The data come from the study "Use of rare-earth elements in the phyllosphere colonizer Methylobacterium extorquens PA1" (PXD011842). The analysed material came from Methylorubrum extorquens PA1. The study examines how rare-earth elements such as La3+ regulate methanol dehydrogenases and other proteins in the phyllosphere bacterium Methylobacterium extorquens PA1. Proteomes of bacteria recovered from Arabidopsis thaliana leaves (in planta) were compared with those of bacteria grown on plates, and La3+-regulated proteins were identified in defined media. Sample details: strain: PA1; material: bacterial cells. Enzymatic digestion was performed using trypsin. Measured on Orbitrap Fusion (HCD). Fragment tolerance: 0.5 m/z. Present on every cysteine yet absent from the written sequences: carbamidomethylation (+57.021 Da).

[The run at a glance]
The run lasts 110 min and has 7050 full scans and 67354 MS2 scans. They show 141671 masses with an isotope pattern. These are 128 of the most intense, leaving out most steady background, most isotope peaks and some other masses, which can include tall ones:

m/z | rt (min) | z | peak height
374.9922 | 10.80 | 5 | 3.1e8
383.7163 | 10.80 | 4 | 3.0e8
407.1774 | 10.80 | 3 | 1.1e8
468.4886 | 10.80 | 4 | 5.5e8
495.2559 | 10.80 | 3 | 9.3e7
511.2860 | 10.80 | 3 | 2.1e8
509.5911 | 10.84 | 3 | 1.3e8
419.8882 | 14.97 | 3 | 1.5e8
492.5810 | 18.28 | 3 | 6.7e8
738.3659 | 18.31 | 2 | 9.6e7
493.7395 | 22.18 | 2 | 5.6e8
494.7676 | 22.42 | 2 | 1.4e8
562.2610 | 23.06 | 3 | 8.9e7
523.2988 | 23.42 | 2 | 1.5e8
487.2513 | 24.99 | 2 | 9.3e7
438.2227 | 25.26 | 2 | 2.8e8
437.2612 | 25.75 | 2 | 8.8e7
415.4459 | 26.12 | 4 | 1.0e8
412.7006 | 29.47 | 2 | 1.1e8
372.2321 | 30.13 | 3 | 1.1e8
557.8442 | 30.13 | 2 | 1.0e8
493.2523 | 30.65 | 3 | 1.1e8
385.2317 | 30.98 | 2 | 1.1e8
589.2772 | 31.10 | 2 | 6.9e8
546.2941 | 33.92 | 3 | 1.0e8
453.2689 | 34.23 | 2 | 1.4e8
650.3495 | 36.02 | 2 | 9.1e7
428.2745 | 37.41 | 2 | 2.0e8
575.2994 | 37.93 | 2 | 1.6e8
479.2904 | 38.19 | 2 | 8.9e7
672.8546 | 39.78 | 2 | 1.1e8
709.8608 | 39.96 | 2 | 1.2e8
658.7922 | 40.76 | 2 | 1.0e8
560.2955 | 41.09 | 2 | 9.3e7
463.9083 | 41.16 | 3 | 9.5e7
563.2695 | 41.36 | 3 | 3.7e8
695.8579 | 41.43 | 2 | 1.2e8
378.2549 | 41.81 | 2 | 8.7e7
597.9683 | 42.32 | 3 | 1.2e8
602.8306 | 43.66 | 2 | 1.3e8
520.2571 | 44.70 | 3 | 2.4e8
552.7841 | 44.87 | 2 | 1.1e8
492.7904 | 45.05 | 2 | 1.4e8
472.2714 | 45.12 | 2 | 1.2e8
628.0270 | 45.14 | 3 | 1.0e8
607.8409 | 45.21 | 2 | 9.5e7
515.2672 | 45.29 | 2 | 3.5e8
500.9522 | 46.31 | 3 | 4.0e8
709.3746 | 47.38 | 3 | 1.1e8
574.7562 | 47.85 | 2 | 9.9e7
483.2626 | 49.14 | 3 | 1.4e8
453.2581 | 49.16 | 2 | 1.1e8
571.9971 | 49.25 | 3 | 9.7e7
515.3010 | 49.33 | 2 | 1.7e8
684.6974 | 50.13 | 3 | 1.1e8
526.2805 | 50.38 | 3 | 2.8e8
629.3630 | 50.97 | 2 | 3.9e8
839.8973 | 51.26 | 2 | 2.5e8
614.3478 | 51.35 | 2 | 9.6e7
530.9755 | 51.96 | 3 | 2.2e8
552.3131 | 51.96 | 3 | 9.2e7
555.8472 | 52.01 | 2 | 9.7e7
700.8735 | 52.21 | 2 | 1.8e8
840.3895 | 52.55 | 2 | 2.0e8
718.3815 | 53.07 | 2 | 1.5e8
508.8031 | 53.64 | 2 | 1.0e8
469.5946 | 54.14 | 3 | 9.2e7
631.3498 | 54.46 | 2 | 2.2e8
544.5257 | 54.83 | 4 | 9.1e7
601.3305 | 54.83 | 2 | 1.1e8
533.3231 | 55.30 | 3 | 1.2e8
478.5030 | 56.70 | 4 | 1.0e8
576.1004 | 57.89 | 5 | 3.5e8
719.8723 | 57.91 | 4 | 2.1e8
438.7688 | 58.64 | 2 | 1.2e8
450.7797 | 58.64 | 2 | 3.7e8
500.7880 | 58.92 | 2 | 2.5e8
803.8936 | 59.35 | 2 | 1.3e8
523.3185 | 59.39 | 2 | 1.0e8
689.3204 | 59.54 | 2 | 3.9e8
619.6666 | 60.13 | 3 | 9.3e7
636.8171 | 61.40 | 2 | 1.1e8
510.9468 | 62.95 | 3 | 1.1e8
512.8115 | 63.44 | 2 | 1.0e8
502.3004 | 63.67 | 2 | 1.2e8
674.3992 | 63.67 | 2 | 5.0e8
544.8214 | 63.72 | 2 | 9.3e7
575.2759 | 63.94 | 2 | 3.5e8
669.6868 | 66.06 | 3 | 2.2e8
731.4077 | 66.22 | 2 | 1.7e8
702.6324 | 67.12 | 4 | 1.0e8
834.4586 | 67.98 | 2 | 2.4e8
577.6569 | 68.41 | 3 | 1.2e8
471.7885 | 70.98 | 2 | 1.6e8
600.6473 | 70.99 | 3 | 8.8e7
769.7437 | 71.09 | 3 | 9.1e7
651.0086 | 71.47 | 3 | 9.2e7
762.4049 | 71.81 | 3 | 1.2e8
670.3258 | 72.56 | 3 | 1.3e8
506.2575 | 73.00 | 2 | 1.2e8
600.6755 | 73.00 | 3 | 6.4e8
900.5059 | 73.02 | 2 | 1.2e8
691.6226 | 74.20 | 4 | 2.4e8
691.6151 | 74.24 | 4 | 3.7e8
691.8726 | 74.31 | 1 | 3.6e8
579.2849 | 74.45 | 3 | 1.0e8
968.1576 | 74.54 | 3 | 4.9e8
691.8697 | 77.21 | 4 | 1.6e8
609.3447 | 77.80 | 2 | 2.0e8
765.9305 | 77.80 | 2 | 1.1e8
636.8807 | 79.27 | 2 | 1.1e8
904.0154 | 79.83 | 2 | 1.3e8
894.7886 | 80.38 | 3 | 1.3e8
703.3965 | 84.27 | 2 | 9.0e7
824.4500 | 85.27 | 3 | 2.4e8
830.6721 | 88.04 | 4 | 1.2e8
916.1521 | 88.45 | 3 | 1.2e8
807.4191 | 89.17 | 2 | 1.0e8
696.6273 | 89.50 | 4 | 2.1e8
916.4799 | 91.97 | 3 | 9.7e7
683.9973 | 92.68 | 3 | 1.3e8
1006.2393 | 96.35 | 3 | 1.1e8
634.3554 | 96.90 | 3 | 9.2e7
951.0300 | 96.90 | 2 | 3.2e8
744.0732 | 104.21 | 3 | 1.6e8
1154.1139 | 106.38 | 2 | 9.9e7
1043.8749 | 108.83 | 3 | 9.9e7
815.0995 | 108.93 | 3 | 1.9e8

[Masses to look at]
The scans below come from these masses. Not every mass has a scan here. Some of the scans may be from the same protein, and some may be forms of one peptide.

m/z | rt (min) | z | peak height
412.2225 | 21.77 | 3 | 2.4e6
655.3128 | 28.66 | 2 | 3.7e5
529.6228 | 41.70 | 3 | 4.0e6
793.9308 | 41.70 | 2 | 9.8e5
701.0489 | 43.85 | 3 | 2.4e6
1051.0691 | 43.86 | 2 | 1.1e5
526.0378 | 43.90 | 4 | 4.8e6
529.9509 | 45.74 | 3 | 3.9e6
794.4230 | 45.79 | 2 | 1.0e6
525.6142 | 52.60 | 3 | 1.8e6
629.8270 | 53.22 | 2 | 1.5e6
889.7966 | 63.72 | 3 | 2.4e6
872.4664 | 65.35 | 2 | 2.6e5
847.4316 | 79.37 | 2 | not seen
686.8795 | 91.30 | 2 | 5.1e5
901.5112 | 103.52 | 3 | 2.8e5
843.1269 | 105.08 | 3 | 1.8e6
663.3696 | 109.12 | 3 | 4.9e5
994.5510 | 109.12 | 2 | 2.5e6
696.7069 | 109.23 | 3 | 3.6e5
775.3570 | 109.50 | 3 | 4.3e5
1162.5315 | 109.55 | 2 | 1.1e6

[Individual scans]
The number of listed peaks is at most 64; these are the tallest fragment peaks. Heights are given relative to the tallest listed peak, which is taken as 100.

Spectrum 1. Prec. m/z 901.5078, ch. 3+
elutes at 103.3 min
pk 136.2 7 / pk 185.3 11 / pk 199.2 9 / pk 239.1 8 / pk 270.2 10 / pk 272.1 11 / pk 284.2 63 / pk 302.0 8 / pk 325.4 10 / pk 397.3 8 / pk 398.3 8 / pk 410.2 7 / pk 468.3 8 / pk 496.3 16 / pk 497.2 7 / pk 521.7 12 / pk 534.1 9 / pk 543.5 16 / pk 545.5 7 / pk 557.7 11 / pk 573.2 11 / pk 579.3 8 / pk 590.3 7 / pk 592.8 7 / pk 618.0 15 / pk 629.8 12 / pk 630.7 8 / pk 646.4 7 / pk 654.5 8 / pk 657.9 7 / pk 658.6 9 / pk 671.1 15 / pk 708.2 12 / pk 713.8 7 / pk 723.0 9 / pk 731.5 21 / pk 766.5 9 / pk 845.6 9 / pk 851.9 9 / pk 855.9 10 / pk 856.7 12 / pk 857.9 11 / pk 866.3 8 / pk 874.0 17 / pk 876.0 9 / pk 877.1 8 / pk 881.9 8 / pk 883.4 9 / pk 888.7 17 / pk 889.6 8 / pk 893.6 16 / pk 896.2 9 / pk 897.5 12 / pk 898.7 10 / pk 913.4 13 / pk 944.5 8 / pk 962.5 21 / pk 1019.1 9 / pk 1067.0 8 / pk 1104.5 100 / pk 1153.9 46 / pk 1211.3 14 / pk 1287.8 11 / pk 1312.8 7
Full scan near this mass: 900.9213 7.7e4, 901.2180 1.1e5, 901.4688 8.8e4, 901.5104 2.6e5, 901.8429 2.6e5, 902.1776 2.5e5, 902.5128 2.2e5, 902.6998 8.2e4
Sequence: GLILVGIDVIDGHLTEINVTSPTGIR, strong
Ions assigned:
- y(21)++, 1104.5
- b(3)+, 284.2
- y(22)++, 1153.9
- y(7)+, 731.5
- y(5)+, 543.5
- b(5)+, 496.3
- y(12)+, 1287.8
- y(2)-H2O+, 270.2
- y(16)++, 855.9
- y(19)++, 1019.1
- y(9)+, 944.5
- b(4)+, 397.3

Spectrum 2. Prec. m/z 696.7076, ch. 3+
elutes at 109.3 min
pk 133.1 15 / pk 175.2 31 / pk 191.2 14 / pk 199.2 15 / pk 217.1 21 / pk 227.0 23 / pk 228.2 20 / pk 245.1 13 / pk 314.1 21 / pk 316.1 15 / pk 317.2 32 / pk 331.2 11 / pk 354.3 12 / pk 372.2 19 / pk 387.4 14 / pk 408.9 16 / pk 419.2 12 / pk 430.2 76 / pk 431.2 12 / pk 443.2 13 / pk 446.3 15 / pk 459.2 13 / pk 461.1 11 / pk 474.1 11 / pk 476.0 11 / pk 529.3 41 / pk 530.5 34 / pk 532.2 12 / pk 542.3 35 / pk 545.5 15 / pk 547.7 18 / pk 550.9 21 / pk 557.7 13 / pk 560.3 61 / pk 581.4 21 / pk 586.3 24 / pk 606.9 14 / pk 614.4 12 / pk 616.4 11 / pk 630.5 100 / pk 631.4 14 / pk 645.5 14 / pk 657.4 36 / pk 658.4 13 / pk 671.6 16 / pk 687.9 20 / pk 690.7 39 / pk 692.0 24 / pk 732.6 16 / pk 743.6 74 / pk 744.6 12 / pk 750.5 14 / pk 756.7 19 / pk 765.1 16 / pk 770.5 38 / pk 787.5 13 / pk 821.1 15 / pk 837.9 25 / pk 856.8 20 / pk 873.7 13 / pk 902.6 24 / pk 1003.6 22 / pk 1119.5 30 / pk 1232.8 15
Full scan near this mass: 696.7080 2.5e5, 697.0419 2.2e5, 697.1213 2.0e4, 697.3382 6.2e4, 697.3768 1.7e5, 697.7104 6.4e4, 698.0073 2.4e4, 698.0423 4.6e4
Sequence: LMSEVPEMSDIIITVLAAR, very strong
Ions assigned:
- y(6)+, 630.5
- y(4)+, 430.2
- y(7)+, 743.6
- b(5)+ or b(10)++, 560.3
- y(5)+, 529.3
- precursor-H2O+++, 690.7
- b(6)+, 657.4
- b(5)-H2O+ or y(10)++, 542.3
- y(3)+, 317.2
- y(1)+, 175.2
- b(10)+, 1119.5
- y(11)++, 586.3
- b(3)-H2O+, 314.1
- a(2)+, 217.1
- y(8)+, 856.8
- y(14)++, 765.1
- b(11)+, 1232.8
- b(15)-H2O++, 821.1
- y(6)+ isotope, 631.4
- b(4)-H2O+, 443.2
- b(2)+, 245.1
- b(6)+ isotope, 658.4
- y(4)+ isotope, 431.2
- y(7)+ isotope, 744.6
- b(4)+, 461.1

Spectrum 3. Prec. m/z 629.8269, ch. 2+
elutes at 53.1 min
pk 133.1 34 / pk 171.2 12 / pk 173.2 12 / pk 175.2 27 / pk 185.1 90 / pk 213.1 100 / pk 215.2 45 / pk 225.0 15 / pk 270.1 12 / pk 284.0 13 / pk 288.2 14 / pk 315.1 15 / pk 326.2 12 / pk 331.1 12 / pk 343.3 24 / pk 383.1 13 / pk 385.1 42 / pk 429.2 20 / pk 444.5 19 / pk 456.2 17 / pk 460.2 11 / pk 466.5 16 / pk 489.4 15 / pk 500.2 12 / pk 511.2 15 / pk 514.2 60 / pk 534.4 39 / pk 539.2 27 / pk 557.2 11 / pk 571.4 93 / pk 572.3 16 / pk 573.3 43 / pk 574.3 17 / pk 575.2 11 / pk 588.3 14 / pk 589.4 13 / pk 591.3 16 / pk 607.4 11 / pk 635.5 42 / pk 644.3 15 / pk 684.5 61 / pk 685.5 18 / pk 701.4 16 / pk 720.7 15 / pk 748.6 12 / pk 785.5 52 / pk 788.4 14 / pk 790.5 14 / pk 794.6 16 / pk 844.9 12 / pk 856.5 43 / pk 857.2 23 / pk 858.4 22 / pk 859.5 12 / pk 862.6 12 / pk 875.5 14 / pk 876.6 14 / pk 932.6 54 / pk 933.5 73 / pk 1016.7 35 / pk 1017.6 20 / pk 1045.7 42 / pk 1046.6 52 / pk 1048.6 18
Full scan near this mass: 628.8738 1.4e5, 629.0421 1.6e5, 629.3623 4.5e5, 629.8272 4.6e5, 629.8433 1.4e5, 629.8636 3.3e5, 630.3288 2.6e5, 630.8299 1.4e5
Sequence: EICATIGPELR, very strong
Ions assigned:
- y(5)+, 571.4
- y(6)+, 684.5
- y(4)+, 514.2
- y(7)+, 785.5
- a(2)+, 215.2
- y(8)+, 856.5
- b(3)-H2O+, 385.1
- y(9)+, 1016.7
- y(1)+, 175.2
- y(9)+ isotope, 1017.6
- y(6)+ isotope, 685.5
- b(4)-H2O+, 456.2
- y(5)+ isotope, 572.3
- y(2)+, 288.2
- b(5)-H2O+, 557.2

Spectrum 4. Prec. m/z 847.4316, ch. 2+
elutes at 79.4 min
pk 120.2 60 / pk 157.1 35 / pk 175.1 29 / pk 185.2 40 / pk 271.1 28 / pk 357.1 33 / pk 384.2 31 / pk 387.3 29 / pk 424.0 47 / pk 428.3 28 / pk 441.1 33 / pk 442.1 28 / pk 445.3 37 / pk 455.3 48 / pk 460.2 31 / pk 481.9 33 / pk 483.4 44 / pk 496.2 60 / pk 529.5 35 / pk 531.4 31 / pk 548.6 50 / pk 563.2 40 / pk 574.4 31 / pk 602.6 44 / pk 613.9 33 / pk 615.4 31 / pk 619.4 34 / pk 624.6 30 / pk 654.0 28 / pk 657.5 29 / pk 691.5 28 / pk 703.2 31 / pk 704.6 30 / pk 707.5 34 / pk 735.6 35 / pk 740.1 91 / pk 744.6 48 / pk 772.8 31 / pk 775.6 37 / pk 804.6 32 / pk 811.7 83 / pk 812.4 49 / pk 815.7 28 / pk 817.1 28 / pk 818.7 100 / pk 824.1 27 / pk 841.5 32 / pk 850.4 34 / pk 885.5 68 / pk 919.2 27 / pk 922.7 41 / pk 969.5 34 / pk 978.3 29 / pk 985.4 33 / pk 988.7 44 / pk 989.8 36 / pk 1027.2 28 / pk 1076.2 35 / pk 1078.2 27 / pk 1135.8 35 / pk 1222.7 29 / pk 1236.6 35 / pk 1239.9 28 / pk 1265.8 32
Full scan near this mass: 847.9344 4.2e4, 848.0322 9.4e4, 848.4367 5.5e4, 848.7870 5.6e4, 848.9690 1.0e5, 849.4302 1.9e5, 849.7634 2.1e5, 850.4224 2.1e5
Sequence: IAGDTTFGLMLEAQAR, very strong
Ions assigned:
- y(7)+, 818.7
- immonium F, 120.2
- y(9)+, 988.7
- b(2)+, 185.2
- y(4)+, 445.3
- a(2)+ or y(1)-H2O+, 157.1
- y(11)+, 1236.6
- y(10)+, 1135.8
- b(4)+, 357.1
- y(5)+, 574.4
- y(1)+, 175.1
- y(4)-NH3+, 428.3

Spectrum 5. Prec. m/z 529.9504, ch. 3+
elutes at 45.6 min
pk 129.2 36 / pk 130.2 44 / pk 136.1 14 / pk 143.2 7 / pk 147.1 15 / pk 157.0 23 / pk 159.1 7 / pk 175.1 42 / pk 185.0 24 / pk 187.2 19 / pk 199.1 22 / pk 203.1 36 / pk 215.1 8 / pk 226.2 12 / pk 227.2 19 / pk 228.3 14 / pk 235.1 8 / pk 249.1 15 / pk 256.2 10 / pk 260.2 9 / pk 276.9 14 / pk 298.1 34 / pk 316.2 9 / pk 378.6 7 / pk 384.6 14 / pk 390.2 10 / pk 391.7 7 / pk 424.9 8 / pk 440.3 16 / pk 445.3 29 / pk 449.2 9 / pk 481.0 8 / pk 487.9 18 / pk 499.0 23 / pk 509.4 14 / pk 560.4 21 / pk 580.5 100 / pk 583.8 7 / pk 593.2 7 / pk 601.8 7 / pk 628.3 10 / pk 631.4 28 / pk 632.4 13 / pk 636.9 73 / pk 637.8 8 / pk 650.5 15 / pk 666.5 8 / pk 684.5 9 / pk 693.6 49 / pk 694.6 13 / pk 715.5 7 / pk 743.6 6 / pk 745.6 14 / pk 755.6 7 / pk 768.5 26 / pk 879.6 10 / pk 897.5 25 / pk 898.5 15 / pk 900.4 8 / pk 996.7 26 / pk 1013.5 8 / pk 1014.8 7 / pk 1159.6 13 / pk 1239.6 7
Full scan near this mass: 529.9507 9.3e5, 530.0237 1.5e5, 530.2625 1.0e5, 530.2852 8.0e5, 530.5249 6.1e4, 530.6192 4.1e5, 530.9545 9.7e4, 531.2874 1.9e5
Sequence: TTLLYVEHAN[Deamidated]GQIK, very strong
Ions assigned:
- y(10)++, 580.5
- y(11)++, 636.9
- y(12)++, 693.6
- y(1)-NH3+, 130.2
- a(2)+, 175.1
- y(1)-H2O+, 129.2
- b(2)+, 203.1
- y(4)+, 445.3
- y(6)+, 631.4
- y(7)+, 768.5
- y(8)+, 897.5
- y(9)++, 499.0
- y(5)+, 560.4
- y(8)-H2O++, 440.3
- y(8)+ isotope, 898.5
- y(1)+, 147.1
- y(7)++, 384.6
- immonium Y, 136.1
- y(10)+, 1159.6
- y(6)+ isotope, 632.4
- y(12)-H2O++, 684.5
- y(8)++, 449.2
- y(2)+, 260.2
- b(3)+, 316.2
- y(11)+++, 424.9

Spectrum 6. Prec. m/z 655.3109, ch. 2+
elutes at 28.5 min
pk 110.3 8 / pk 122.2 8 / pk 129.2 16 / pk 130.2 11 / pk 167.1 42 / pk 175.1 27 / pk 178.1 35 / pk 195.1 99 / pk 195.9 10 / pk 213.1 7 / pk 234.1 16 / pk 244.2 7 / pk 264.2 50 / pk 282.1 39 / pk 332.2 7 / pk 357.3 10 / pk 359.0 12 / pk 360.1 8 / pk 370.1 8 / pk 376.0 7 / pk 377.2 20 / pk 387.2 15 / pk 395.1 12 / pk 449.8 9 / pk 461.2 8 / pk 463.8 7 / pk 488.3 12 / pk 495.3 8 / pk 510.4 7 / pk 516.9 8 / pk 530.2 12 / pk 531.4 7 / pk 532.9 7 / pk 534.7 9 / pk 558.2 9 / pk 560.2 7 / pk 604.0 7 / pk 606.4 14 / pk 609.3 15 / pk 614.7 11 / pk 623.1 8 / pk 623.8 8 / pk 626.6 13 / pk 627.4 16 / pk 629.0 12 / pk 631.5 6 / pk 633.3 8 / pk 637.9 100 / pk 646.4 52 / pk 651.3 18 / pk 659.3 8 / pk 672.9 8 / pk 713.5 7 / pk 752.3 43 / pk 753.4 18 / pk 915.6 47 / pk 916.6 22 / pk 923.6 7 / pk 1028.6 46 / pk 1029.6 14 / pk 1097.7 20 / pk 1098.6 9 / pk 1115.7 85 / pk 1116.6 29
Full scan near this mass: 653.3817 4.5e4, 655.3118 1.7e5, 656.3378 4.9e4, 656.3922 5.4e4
Sequence: GHSLYTYTPDR, very strong
Ions assigned:
- b(2)+, 195.1
- y(9)+, 1115.7
- precursor-H2O++, 646.4
- b(3)-H2O+, 264.2
- y(7)+, 915.6
- y(8)+, 1028.6
- y(6)+, 752.3
- a(2)+, 167.1
- b(3)+, 282.1
- y(9)+ isotope, 1116.6
- y(1)+, 175.1
- y(7)+ isotope, 916.6
- b(4)-H2O+ or y(6)++, 377.2
- y(5)+, 651.3
- y(6)+ isotope, 753.4
- y(3)+, 387.2
- y(8)+ isotope, 1029.6
- y(4)+, 488.3
- b(4)+, 395.1
- b(5)+ or y(9)++, 558.2
- b(6)+, 659.3
- y(3)-NH3+, 370.1
- y(5)-H2O+, 633.3
- immonium H, 110.3
- b(8)+, 923.6

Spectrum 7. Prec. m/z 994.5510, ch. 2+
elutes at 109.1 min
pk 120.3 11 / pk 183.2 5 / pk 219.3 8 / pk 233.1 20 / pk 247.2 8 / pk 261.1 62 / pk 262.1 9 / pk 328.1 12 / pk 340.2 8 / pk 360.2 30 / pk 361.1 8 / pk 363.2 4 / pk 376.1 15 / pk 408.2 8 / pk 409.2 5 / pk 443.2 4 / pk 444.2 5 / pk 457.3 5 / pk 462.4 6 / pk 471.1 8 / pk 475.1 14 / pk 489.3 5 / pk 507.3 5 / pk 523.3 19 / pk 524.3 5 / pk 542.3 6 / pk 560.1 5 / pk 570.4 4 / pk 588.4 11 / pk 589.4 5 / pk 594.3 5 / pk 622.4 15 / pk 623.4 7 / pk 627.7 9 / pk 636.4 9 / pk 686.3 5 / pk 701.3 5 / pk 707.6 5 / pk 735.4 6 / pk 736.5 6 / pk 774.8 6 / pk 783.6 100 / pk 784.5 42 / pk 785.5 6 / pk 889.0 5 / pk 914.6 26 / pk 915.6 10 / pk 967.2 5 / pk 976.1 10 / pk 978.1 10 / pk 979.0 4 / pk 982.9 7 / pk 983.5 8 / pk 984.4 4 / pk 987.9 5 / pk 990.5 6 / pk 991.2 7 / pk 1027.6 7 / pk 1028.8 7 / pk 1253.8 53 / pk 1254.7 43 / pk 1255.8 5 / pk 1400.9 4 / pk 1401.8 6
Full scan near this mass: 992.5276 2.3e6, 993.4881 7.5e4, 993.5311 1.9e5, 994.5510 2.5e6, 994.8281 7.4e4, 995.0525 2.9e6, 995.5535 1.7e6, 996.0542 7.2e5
Sequence: LFVLDFPELMPPTLISR, very strong
Ions assigned:
- y(7)+, 783.6
- b(2)+, 261.1
- y(11)+, 1253.8
- y(11)+ isotope, 1254.7
- y(7)+ isotope, 784.5
- b(3)+, 360.2
- y(8)+, 914.6
- a(2)+, 233.1
- b(5)+, 588.4
- immonium F, 120.3
- y(8)+ isotope, 915.6
- y(11)++, 627.7
- b(3)+ isotope, 361.1
- y(9)+, 1027.6
- b(6)+, 735.4
- y(5)+, 589.4
- b(5)-H2O+, 570.4
- y(12)+, 1400.9

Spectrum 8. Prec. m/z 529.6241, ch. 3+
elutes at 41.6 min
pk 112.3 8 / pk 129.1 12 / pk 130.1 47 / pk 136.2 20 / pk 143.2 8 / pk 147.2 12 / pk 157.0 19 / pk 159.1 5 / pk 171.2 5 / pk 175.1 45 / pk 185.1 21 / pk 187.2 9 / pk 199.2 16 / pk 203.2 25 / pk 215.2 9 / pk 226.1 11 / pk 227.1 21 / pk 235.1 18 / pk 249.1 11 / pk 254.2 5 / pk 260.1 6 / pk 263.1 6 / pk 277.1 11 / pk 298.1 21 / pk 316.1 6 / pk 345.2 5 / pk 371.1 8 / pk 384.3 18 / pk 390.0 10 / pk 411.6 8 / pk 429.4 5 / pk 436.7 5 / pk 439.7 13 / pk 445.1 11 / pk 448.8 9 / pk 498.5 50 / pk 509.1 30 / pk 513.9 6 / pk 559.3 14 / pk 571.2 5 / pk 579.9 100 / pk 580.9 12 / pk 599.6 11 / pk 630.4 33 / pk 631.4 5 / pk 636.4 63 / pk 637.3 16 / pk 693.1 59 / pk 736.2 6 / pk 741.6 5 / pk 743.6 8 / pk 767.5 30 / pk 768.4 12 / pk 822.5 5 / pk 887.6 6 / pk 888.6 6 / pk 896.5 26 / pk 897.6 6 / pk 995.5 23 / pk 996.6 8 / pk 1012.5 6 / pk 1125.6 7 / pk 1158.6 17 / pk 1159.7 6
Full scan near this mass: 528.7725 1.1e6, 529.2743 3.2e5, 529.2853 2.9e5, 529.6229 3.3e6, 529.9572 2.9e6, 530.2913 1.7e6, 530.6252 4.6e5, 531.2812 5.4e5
Relative to scan 5, this peptide measures about 0.98 Da lighter. The peaks in common include scan 5's b(2)+, b(3)+, y(1)+, y(2)+, y(7)++, y(8)++, y(9)++ and y(11)++.
Sequence: TTLLYVEHANGQIK, very strong
Ions assigned:
- y(10)++, 579.9
- y(11)++, 636.4
- y(12)++, 693.1
- y(9)++, 498.5
- y(1)-NH3+, 130.1
- a(2)+, 175.1
- y(6)+, 630.4
- y(7)+, 767.5
- y(8)+, 896.5
- b(2)+, 203.2
- y(9)+, 995.5
- b(2)-H2O+, 185.1
- immonium Y, 136.2
- y(7)++, 384.3
- y(10)+, 1158.6
- y(5)+, 559.3
- y(8)-H2O++, 439.7
- y(7)+ isotope, 768.4
- y(1)-H2O+, 129.1
- y(1)+, 147.2
- y(8)++, 448.8
- b(4)++, 215.2
- y(13)++, 743.6
- y(9)+ isotope, 996.6
- b(10)-NH3+, 1125.6
- y(10)+ isotope, 1159.7
- y(8)+ isotope, 897.6
- b(3)+, 316.1
- y(2)+, 260.1
- y(6)+ isotope, 631.4

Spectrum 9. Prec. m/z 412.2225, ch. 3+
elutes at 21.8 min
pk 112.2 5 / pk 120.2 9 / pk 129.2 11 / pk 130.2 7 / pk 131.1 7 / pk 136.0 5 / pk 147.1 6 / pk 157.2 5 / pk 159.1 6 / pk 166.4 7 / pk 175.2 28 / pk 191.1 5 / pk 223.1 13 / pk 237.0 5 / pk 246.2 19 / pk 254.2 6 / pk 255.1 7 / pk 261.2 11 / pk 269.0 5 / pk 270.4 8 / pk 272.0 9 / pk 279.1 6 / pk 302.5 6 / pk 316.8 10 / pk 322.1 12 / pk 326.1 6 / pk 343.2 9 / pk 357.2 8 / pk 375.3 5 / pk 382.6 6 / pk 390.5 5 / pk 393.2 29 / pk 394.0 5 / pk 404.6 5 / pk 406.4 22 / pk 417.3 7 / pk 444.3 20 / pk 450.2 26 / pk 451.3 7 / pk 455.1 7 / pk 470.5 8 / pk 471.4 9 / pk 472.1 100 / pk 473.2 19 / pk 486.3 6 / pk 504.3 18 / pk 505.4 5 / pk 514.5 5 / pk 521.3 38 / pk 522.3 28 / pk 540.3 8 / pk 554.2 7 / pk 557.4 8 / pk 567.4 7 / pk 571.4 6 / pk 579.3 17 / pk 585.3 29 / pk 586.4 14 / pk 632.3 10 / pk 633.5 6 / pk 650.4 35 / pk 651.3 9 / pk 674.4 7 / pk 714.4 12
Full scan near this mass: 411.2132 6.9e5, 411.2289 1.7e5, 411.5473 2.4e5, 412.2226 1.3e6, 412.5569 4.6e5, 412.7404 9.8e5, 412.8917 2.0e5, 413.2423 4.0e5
Sequence: DRAEIEAFRK, very strong
Ions assigned:
- b(4)+, 472.1
- y(4)+, 521.3
- y(5)+, 650.4
- b(5)+, 585.3
- b(7)++, 393.2
- y(3)+, 450.2
- precursor-H2O+++, 406.4
- b(4)+ isotope, 473.2
- y(4)-NH3+, 504.3
- b(5)+ isotope, 586.4
- b(6)+, 714.4
- y(8)+++, 322.1
- y(4)++, 261.2
- y(5)-H2O+, 632.3
- b(2)+, 272.0
- b(3)+, 343.2
- y(5)+ isotope, 651.3
- y(3)+ isotope, 451.3
- y(1)+, 147.1
- b(2)-H2O+, 254.2
- y(4)-NH3+ isotope, 505.4

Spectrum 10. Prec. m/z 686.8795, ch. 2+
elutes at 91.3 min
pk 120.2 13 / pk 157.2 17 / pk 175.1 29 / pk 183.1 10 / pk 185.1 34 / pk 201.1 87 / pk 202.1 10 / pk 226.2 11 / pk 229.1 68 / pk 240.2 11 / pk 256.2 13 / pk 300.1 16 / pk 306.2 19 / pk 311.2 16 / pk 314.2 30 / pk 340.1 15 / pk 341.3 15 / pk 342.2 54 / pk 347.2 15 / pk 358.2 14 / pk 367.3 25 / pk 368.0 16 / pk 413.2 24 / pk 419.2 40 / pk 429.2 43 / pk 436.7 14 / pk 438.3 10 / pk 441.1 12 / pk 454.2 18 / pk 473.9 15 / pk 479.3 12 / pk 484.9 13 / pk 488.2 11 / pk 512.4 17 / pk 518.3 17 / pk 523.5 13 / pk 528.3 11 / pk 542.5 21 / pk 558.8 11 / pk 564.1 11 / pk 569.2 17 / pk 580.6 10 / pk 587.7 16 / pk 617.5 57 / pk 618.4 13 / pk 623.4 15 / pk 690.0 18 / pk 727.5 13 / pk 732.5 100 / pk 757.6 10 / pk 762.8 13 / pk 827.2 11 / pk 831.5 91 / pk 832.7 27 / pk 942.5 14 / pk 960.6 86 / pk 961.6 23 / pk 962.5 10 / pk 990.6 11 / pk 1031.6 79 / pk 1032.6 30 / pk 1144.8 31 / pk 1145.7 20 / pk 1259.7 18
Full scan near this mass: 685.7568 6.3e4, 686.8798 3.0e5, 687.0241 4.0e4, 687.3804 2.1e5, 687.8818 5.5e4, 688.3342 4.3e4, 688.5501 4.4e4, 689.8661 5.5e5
Sequence: IDLAEVDVVLMR, very strong
Ions assigned:
- y(6)+, 732.5
- y(7)+, 831.5
- a(2)+, 201.1
- y(8)+, 960.6
- y(9)+, 1031.6
- b(2)+, 229.1
- y(5)+, 617.5
- b(3)+, 342.2
- y(3)+, 419.2
- y(10)+, 1144.8
- y(9)+ isotope, 1032.6
- a(3)+, 314.2
- y(1)+, 175.1
- y(7)+ isotope, 832.7
- b(4)+, 413.2
- y(8)+ isotope, 961.6
- b(5)+, 542.5
- y(10)+ isotope, 1145.7
- y(2)+, 306.2
- y(11)+, 1259.7
- y(1)-H2O+, 157.2
- y(4)+, 518.3
- b(6)-H2O+, 623.4
- y(8)-H2O+, 942.5
- y(5)+ isotope, 618.4

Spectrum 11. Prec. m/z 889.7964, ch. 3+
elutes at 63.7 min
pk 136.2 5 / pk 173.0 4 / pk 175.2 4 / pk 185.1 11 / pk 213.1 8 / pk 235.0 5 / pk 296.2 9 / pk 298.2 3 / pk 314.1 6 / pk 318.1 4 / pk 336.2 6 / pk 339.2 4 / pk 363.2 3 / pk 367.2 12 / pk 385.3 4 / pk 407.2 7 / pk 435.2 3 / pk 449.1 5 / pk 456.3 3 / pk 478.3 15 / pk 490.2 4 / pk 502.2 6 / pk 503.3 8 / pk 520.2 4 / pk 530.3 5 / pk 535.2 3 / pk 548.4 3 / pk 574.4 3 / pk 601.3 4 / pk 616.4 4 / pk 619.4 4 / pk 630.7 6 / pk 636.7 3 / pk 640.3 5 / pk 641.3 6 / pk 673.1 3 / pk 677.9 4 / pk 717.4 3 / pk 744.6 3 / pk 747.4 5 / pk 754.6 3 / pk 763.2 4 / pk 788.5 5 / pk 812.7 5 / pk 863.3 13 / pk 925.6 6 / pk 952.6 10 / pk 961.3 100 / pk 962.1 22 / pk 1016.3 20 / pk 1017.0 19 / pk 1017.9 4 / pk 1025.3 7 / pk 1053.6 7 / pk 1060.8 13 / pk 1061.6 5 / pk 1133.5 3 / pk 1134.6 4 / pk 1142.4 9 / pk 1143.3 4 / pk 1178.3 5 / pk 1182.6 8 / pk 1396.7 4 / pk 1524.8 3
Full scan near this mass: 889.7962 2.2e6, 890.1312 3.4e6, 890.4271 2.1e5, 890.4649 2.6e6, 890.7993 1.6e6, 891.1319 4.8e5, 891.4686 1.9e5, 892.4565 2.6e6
Sequence: LVTAYAQPVTVQDVEGAHATLGAAER, very strong
Ions assigned:
- y(19)++, 961.3
- y(20)-H2O++, 1016.3
- y(21)++, 1060.8
- y(17)++ or b(17)-H2O++, 863.3
- b(4)-H2O+, 367.2
- a(2)+, 185.1
- y(22)++, 1142.4
- b(3)-H2O+, 296.2
- b(2)+, 213.1
- y(5)+, 503.3
- y(11)+, 1053.6
- y(20)++, 1025.3
- immonium Y, 136.2
- y(8)+, 788.5
- b(5)-H2O+, 530.3
- b(7)+, 747.4
- y(1)+, 175.2
- y(6)+, 616.4
- b(4)+, 385.3
- b(6)+, 619.4
- y(14)+, 1396.7
- b(6)-H2O+, 601.3
- b(5)+, 548.4
- y(7)+, 717.4
- y(15)+, 1524.8

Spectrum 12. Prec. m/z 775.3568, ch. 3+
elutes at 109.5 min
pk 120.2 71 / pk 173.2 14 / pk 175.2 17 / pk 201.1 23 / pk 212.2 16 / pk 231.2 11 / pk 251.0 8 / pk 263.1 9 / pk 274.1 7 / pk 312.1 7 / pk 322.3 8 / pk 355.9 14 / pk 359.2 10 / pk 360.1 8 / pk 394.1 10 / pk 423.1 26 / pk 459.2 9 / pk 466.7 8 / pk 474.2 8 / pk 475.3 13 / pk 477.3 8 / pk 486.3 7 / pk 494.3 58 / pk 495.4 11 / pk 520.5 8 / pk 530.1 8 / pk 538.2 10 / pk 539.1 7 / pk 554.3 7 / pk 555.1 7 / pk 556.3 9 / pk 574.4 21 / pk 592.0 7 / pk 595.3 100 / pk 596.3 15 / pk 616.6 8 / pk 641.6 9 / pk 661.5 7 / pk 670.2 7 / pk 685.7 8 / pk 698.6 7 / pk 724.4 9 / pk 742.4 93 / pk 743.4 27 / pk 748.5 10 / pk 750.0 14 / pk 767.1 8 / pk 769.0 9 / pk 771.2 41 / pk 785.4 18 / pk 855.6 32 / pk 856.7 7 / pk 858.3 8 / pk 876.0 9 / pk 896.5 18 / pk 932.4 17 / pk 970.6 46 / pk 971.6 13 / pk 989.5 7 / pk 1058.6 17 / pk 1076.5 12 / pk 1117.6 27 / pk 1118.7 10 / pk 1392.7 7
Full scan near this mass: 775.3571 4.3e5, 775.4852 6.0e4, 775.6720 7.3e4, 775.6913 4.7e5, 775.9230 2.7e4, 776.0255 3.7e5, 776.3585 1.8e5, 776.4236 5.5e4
Sequence: VTEEDPNFGSMFDLFTATFR, very strong
Ions assigned:
- y(5)+, 595.3
- y(6)+, 742.4
- immonium F, 120.2
- y(4)+, 494.3
- y(8)+, 970.6
- y(7)+, 855.6
- y(9)+, 1117.6
- y(6)+ isotope, 743.4
- b(2)+, 201.1
- b(5)+, 574.4
- b(7)+, 785.4
- y(1)+, 175.2
- b(8)+, 932.4
- y(3)++, 212.2
- y(5)+ isotope, 596.3
- a(2)+, 173.2
- y(8)+ isotope, 971.6
- b(10)+, 1076.5
- y(4)+ isotope, 495.4
- y(9)+ isotope, 1118.7
- y(15)++, 876.0
- y(6)-H2O+, 724.4
- b(4)+, 459.2
- b(5)-H2O+, 556.3
- y(4)-NH3+, 477.3
- y(2)+, 322.3
- b(8)++, 466.7
- b(3)-H2O+, 312.1
- y(7)+ isotope, 856.7
- y(12)+, 1392.7

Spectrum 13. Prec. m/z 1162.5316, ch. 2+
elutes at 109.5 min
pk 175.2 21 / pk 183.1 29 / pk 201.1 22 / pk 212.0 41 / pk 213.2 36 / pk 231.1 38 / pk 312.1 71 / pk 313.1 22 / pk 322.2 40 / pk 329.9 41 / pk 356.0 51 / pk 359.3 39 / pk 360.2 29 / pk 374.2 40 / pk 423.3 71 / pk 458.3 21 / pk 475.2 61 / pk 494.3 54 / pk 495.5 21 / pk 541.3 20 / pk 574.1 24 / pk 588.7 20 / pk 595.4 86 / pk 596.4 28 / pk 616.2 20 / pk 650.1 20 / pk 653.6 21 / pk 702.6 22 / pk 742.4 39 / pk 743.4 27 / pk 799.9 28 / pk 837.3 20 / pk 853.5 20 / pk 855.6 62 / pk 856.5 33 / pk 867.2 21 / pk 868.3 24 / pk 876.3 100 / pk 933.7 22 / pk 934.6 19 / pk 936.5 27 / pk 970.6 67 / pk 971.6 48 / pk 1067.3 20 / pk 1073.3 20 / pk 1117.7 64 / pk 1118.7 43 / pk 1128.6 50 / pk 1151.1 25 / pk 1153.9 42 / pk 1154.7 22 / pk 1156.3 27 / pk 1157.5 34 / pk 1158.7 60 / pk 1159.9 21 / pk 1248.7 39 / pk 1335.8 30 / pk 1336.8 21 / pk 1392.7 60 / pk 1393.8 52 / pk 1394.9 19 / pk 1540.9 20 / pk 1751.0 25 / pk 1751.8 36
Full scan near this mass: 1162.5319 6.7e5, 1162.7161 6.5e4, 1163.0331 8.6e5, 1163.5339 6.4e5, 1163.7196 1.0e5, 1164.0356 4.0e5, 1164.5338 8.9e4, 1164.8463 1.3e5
The same neutral mass as scan 12, at another charge and at about the same time. Shared peaks include scan 12's y(4)+, y(5)+, y(6)+, y(7)+, y(8)+, y(9)+, y(12)+ and y(15)++.
Sequence: VTEEDPNFGSMFDLFTATFR, very strong
Ions assigned:
- y(15)++, 876.3
- y(5)+, 595.4
- y(3)+, 423.3
- y(8)+, 970.6
- y(9)+, 1117.7
- y(7)+, 855.6
- y(12)+, 1392.7
- y(4)+, 494.3
- y(12)+ isotope, 1393.8
- y(8)+ isotope, 971.6
- y(9)+ isotope, 1118.7
- precursor-H2O++, 1153.9
- y(2)+, 322.2
- y(10)+, 1248.7
- y(6)+, 742.4
- y(7)+ isotope, 856.5
- y(11)+, 1335.8
- b(2)-H2O+, 183.1
- y(5)+ isotope, 596.4
- y(15)+, 1751.0
- b(2)+, 201.1
- y(16)++, 933.7
- y(11)+ isotope, 1336.8
- y(15)-H2O++, 867.2
- y(1)+, 175.2

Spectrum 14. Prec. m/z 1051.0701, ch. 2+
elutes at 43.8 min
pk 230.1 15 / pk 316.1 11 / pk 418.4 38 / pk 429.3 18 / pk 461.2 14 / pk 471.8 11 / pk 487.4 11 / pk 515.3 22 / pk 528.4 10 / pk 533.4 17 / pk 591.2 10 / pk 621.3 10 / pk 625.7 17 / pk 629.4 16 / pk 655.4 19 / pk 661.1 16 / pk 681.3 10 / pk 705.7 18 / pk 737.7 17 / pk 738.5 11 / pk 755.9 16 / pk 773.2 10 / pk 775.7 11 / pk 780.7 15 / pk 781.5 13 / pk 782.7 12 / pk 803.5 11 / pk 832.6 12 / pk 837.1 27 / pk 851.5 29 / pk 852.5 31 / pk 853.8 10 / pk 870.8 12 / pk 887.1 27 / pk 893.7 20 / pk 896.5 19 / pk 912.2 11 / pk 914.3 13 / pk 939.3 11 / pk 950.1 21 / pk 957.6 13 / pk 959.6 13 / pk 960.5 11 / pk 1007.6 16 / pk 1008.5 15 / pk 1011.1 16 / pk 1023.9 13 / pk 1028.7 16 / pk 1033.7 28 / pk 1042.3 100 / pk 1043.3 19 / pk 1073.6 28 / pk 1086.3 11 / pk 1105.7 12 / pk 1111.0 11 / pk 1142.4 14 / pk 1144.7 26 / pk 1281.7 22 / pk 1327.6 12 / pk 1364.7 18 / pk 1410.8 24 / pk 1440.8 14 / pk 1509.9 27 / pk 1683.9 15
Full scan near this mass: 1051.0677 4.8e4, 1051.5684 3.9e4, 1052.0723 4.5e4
Relative to scan 8, the neutral mass is about 514.28 Da heavier. The peaks in common include scan 8's b(3)+. Moved by the same mass: scan 8's y(5)+ to 1073.6 (y(10)+ here), y(6)+ to 1144.7 (y(11)+ here), y(7)+ to 1281.7 (y(12)+ here), y(8)+ to 1410.8 (y(13)+ here), y(9)+ to 1509.9 (y(14)+ here).
Sequence: TTLLYVEHANGQIKDGTLK, very strong
Ions assigned:
- precursor-H2O++, 1042.3
- y(4)+, 418.4
- y(10)+, 1073.6
- y(14)+, 1509.9
- y(15)++, 837.1
- y(11)+, 1144.7
- y(13)+, 1410.8
- y(5)-H2O+, 515.3
- y(12)+, 1281.7
- y(17)++, 950.1
- y(16)++, 893.7
- b(4)+, 429.3
- y(5)+, 533.4
- b(9)+, 1028.7
- b(15)+, 1683.9
- b(13)+, 1440.8
- y(9)+, 959.6
- b(8)+, 957.6
- b(12)+, 1327.6
- b(3)+, 316.1

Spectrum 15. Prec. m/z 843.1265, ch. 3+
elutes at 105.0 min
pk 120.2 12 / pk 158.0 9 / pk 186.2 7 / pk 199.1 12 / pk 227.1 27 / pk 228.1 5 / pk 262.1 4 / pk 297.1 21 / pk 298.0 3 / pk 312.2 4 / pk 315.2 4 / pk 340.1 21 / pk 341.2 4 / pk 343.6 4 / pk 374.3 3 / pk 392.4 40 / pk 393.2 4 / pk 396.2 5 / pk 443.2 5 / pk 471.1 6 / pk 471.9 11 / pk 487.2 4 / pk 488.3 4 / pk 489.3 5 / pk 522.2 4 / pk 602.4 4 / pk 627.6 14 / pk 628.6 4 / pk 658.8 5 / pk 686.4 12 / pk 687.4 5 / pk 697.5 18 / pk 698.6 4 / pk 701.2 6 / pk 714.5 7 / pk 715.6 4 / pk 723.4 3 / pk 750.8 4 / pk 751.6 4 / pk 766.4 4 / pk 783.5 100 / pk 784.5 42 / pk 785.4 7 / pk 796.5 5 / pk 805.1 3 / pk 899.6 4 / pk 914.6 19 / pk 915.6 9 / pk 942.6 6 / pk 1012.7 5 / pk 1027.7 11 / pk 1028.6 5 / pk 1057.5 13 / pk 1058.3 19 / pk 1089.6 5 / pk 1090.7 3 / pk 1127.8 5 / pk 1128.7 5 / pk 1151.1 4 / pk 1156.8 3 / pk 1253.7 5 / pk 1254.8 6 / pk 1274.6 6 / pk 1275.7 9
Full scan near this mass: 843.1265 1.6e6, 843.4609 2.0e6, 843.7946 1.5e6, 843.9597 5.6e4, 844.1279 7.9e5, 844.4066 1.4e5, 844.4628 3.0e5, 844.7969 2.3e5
Compared with scan 7, this peptide measures about 539.27 Da heavier. Recurring here: that scan's y(7)+, y(8)+, y(9)+, y(11)+ and y(11)++. Shifted by that mass: scan 7's b(3)+ to 899.6 (b(8)+ here), b(5)+ to 1127.8 (b(10)+ here), b(6)+ to 1274.6 (b(11)+ here).
Sequence: NAPEKLFVLDFPELMPPTLISR, very strong
Ions assigned:
- y(7)+, 783.5
- y(7)+ isotope, 784.5
- y(7)++, 392.4
- y(8)+, 914.6
- y(11)++, 627.6
- immonium F, 120.2
- y(6)+ or b(12)++, 686.4
- y(9)+, 1027.7
- y(8)+ isotope, 915.6
- b(2)+, 186.2
- y(12)++, 701.2
- b(11)+, 1274.6
- y(9)+ isotope, 1028.6
- y(11)+, 1253.7
- b(10)+, 1127.8
- b(9)+, 1012.7
- b(8)+, 899.6
- y(2)+, 262.1
- y(10)+, 1156.8

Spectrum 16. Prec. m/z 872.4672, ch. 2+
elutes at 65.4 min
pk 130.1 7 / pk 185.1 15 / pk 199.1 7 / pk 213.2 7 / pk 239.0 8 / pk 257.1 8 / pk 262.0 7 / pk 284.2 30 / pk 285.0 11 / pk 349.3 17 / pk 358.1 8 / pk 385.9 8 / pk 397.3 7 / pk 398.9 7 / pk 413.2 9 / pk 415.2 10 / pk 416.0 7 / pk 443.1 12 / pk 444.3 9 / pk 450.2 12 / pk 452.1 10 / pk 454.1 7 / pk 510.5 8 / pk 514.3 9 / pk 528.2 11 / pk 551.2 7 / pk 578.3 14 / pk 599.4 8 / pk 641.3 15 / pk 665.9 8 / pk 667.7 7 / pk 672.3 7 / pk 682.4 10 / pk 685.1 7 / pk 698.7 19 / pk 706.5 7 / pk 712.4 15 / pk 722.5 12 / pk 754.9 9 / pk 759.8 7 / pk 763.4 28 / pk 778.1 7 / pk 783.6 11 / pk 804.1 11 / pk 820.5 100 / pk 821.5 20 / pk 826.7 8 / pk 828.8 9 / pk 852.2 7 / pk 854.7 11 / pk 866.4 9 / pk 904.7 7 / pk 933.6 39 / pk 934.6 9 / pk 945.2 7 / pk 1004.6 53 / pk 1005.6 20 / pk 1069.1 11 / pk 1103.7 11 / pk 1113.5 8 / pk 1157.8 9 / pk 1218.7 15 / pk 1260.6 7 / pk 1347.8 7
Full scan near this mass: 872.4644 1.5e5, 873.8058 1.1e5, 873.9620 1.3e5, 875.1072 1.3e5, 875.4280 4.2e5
Sequence: ALVIEDVAIGGQAGTSSR, very strong
Ions assigned:
- y(9)+, 820.5
- y(11)+, 1004.6
- y(10)+, 933.6
- b(3)+, 284.2
- y(8)+, 763.4
- y(9)+ isotope, 821.5
- y(11)+ isotope, 1005.6
- y(3)+, 349.3
- b(2)+, 185.1
- y(13)+, 1218.7
- b(6)+, 641.3
- a(7)+, 712.4
- y(6)+, 578.3
- y(4)+, 450.2
- b(7)-H2O+, 722.5
- a(8)+, 783.6
- y(12)+, 1103.7
- y(10)+ isotope, 934.6
- y(14)+, 1347.8
- y(2)+, 262.0
- b(4)+, 397.3
- y(7)+, 706.5

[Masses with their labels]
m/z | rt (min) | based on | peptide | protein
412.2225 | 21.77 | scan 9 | DRAEIEAFRK | gshB
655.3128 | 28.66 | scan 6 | GHSLYTYTPDR | gshB
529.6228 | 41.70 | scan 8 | TTLLYVEHANGQIK | Electron transfer flavoprotein subunit alpha (B7KV15)
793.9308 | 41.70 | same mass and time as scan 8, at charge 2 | TTLLYVEHANGQIK | Electron transfer flavoprotein subunit alpha (B7KV15)
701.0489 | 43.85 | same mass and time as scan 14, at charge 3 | TTLLYVEHANGQIKDGTLK | Electron transfer flavoprotein subunit alpha (B7KV15)
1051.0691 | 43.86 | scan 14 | TTLLYVEHANGQIKDGTLK | Electron transfer flavoprotein subunit alpha (B7KV15)
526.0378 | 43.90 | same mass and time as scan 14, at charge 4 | TTLLYVEHANGQIKDGTLK | Electron transfer flavoprotein subunit alpha (B7KV15)
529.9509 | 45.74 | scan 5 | TTLLYVEHAN[Deamidated]GQIK | Electron transfer flavoprotein subunit alpha (B7KV15)
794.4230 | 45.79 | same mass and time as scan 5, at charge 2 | TTLLYVEHAN[Deamidated]GQIK | Electron transfer flavoprotein subunit alpha (B7KV15)
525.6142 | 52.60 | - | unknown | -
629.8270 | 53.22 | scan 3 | EICATIGPELR | gshB
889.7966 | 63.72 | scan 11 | LVTAYAQPVTVQDVEGAHATLGAAER | gshB
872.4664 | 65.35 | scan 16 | ALVIEDVAIGGQAGTSSR | Thioredoxin reductase (A0AAX3WDQ8)
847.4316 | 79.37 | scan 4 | IAGDTTFGLMLEAQAR | gshB
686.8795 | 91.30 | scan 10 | IDLAEVDVVLMR | gshB
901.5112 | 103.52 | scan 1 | GLILVGIDVIDGHLTEINVTSPTGIR | gshB
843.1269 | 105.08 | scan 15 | NAPEKLFVLDFPELMPPTLISR | gshB
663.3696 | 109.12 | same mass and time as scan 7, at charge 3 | LFVLDFPELMPPTLISR | gshB
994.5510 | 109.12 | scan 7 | LFVLDFPELMPPTLISR | gshB
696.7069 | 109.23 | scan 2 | LMSEVPEMSDIIITVLAAR | Thioredoxin reductase (A0AAX3WDQ8)
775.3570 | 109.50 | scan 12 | VTEEDPNFGSMFDLFTATFR | gshB
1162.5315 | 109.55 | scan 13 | VTEEDPNFGSMFDLFTATFR | gshB

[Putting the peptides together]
- Scans 1, 3, 4, 6, 7, 9, 10, 11, 12, 13 and 15: 10 peptides of Glutathione synthetase (gshB, A0AAX3WL19, Methylorubrum extorquens). These scans cover residues 17-43, 50-87, 121-152, 173-192, 252-262 and 265-290 of its 320 residues.
- Scans 2 and 16: 2 peptides of Thioredoxin reductase (KEC54_25210, A0AAX3WDQ8, Methylorubrum extorquens). These scans cover residues 113-131 and 251-268 of its 538 residues.
- Scans 5, 8 and 14: 2 peptides of Electron transfer flavoprotein subunit alpha (Mchl_1823, B7KV15, Methylorubrum extorquens). These scans cover residues 2-20 of its 317 residues.